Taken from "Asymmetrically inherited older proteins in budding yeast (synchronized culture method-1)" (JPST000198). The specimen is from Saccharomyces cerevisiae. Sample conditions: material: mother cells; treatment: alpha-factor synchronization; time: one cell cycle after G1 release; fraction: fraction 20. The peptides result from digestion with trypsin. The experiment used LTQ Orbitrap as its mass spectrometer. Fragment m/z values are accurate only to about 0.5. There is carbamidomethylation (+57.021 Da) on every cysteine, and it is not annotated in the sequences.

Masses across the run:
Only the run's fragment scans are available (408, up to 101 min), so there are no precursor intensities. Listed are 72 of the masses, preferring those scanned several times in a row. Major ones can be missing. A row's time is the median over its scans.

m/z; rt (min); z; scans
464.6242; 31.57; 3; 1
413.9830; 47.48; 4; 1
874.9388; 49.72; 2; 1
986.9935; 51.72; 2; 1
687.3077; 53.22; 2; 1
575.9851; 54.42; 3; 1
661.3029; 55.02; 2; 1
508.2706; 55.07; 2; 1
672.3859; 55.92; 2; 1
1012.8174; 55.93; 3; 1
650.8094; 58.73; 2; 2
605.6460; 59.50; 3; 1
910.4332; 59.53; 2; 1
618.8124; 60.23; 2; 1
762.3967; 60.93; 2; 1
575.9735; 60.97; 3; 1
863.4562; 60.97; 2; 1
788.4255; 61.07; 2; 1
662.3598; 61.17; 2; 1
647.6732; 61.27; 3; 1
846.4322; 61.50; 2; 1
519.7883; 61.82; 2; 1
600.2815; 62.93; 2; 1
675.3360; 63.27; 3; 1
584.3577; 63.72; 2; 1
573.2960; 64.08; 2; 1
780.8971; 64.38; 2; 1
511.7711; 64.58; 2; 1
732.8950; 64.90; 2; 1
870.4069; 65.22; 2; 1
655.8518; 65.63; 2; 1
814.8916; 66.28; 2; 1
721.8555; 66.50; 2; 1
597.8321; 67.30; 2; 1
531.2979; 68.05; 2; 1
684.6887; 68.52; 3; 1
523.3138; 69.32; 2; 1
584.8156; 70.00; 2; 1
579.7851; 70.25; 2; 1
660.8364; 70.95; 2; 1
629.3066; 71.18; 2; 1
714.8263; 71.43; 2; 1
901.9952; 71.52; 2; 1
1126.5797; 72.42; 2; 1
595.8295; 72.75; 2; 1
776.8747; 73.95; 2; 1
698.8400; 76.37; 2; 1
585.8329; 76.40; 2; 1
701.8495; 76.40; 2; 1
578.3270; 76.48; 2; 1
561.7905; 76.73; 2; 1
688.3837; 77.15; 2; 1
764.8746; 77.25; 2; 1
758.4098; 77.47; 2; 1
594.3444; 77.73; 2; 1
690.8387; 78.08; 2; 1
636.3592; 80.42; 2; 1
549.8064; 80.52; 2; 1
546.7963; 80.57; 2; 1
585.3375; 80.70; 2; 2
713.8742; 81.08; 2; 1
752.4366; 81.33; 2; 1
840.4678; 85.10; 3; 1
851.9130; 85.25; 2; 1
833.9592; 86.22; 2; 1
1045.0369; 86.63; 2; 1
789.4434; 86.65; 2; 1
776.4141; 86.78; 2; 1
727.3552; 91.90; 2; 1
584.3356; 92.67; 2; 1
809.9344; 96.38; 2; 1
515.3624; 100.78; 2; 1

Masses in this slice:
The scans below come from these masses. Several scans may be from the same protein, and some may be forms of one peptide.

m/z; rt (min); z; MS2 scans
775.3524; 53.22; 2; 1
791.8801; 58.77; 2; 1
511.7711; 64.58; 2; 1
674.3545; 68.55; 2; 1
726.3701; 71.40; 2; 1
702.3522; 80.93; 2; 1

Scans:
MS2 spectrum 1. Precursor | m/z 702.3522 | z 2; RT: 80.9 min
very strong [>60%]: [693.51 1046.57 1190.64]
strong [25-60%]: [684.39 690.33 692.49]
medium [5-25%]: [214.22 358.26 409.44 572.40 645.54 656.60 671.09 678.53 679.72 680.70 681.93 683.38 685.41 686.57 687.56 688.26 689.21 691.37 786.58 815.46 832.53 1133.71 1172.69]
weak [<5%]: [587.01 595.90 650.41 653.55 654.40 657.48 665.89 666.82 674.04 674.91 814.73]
What each peak is:
409.44: y3 +FSR
572.40: y4 +Y
685.41: y5 +I
786.58: y6 +T
1046.57: y8 +PY
1133.71: y9 +S
1190.64: y10 +G
595.90: y10^2
645.54: y11^2 +V
214.22: b2 +NV
358.26: b4 +GS
832.53: b8
1172.69: y10-18
587.01: y10-18^2
815.46: b8-17
693.51: p-18^2
Best candidate: NVGSPYTIYFSR, probability 0.99
Protein: Protein PCF11 (PCF11, P39081)

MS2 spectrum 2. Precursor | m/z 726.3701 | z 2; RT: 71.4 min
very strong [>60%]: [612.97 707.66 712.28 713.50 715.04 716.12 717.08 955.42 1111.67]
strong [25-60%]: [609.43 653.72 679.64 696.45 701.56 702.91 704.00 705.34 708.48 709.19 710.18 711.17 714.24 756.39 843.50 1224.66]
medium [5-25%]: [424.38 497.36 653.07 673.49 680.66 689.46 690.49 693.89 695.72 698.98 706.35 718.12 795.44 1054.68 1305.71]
What each peak is:
424.38: y3 +NYK
609.43: y5 +GQ
696.45: y6 +S
795.44: y7 +V
955.42: y8 +C
1054.68: y9 +V
1111.67: y10 +G
1224.66: y11 +L
612.97: y11^2
497.36: b5
756.39: b7 +CV
843.50: b8 +S
1305.71: b12
717.08: p-18^2
Best candidate: NILGVCVSGQNYK, probability 0.99
Protein: Intermembrane lipid transfer protein VPS13 (VPS13, Q07878)

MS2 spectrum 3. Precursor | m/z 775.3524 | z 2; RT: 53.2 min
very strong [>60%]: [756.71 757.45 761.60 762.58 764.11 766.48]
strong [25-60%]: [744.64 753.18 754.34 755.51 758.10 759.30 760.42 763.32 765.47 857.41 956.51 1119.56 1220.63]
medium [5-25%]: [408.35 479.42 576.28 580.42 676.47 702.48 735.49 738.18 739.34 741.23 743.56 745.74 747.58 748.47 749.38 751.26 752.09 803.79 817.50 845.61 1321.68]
What each peak is:
408.35: y3 +TCK
479.42: y4 +A
580.42: y5 +T
743.56: y6 +Y
857.41: y7 +N
956.51: y8 +V
1119.56: y9 +Y
1220.63: y10 +T
1321.68: y11 +T
576.28: b5-18
766.48: p-18^2
Best candidate: NNTTYVNYTATCK, probability 0.99
Protein: E3 ubiquitin-protein ligase TOM1 (TOM1, Q03280)

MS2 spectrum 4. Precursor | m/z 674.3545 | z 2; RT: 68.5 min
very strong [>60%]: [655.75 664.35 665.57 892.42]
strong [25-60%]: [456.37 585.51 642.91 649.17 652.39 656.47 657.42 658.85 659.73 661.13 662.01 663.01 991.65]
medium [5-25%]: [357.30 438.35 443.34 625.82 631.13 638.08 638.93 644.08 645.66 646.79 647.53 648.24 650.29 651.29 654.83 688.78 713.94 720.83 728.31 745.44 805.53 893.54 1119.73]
What each peak is:
805.53: y6
892.42: y7 +S
991.65: y8 +V
1119.73: y9 +Q
357.30: b3 +NNQ
456.37: b4 +V
438.35: b4-18
893.54: y7 13C
Best candidate: NNQVSTLFYQK(+6), probability 0.99
Protein: E3 ubiquitin-protein ligase listerin (RKR1, Q04781)

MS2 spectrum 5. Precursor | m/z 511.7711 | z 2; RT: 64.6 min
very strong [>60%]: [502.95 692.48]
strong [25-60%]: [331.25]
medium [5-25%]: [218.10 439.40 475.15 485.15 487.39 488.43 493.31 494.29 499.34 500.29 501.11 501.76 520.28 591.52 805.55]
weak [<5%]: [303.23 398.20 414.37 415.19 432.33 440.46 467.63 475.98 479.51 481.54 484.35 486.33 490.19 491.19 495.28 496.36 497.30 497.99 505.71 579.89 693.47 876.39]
What each peak is:
520.28: y4
591.52: y5 +A
692.48: y6 +T
805.55: y7 +I
218.10: b2 +CG
331.25: b3 +I
432.33: b4 +T
876.39: b8
414.37: b4-18
485.15: b5-18
303.23: a3
502.95: p-18^2
486.33: b5-18 13C
693.47: y6 13C
Best candidate: CGITAPYLK, probability 0.98
Protein: Actin patches distal protein 1 (APD1, P38281)

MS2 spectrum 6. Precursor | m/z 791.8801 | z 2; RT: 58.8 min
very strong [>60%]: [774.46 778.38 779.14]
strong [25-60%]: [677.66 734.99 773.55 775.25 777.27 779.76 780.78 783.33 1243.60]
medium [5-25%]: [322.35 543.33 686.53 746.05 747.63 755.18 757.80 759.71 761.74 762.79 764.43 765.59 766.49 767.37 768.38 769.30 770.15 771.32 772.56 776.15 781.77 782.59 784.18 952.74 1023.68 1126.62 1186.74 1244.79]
What each peak is:
952.74: y7
1023.68: y8 +A
1186.74: y9 +Y
1243.60: y10 +G
686.53: y11^2 +Q
734.99: y12^2 +P
1126.62: b10
322.35: b3-18
543.33: b5-17
773.55: b7-18
783.33: p-18^2
1244.79: y10 13C
Best candidate: NPQGYACPTHYLR(+6), probability 0.99
Protein: Peptide methionine sulfoxide reductase (MXR1, P40029)

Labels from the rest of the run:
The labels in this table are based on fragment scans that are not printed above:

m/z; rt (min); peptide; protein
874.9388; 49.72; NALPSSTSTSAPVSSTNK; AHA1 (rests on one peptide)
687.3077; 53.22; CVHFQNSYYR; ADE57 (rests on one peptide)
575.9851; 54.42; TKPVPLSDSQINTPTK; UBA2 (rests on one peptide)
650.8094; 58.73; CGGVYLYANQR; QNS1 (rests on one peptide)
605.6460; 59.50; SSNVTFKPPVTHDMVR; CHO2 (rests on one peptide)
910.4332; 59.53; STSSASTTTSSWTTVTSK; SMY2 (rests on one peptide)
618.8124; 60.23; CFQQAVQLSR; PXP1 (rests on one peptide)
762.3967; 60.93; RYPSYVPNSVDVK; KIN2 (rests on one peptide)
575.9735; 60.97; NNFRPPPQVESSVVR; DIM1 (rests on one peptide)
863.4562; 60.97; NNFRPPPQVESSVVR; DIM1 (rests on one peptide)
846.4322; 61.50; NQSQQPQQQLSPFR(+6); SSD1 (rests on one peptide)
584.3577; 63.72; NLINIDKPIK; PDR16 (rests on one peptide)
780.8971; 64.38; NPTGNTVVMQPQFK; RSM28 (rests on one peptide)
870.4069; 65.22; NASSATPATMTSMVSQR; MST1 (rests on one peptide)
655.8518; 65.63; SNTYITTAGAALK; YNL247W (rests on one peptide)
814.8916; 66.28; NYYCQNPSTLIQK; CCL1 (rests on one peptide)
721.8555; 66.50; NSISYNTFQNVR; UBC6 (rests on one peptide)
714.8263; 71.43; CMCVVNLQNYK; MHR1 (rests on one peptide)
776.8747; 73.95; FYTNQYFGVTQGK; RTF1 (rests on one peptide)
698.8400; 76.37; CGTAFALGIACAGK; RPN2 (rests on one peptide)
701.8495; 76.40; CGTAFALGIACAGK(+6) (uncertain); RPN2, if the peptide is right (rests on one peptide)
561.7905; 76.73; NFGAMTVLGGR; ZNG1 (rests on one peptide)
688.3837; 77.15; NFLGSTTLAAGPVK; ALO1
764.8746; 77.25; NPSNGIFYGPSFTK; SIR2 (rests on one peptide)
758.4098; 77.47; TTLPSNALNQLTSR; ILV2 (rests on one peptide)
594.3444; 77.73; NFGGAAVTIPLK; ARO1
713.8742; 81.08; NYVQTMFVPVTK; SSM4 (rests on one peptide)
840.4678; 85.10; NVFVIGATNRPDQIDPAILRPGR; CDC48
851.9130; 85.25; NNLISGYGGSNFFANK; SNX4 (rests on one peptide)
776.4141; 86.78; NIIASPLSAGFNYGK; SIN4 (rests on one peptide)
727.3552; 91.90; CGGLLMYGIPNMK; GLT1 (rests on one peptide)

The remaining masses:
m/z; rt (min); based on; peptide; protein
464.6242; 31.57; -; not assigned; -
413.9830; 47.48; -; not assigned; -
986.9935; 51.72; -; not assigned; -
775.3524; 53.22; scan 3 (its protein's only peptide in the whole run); NNTTYVNYTATCK; TOM1 (rests on one peptide)
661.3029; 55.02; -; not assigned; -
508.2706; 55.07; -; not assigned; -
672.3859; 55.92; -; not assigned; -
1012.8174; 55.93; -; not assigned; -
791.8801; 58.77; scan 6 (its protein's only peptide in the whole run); NPQGYACPTHYLR(+6); MXR1 (rests on one peptide)
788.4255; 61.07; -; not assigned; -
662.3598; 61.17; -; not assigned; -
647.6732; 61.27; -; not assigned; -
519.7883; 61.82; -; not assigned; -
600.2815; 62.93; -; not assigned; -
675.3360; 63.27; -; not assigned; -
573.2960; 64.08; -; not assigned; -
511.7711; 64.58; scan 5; CGITAPYLK; APD1
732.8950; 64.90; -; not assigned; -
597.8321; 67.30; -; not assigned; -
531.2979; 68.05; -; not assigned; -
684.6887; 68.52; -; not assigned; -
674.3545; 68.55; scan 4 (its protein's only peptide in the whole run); NNQVSTLFYQK(+6); RKR1 (rests on one peptide)
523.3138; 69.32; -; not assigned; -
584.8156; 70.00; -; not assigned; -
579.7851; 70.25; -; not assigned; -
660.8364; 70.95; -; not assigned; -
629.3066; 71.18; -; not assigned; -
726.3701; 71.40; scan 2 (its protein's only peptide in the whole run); NILGVCVSGQNYK; VPS13 (rests on one peptide)
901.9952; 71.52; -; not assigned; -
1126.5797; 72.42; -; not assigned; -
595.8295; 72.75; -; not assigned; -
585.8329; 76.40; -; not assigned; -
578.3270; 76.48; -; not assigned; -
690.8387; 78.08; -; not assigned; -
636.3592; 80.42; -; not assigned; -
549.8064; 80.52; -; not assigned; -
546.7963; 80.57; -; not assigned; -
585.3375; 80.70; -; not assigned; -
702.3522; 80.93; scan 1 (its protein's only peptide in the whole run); NVGSPYTIYFSR; PCF11 (rests on one peptide)
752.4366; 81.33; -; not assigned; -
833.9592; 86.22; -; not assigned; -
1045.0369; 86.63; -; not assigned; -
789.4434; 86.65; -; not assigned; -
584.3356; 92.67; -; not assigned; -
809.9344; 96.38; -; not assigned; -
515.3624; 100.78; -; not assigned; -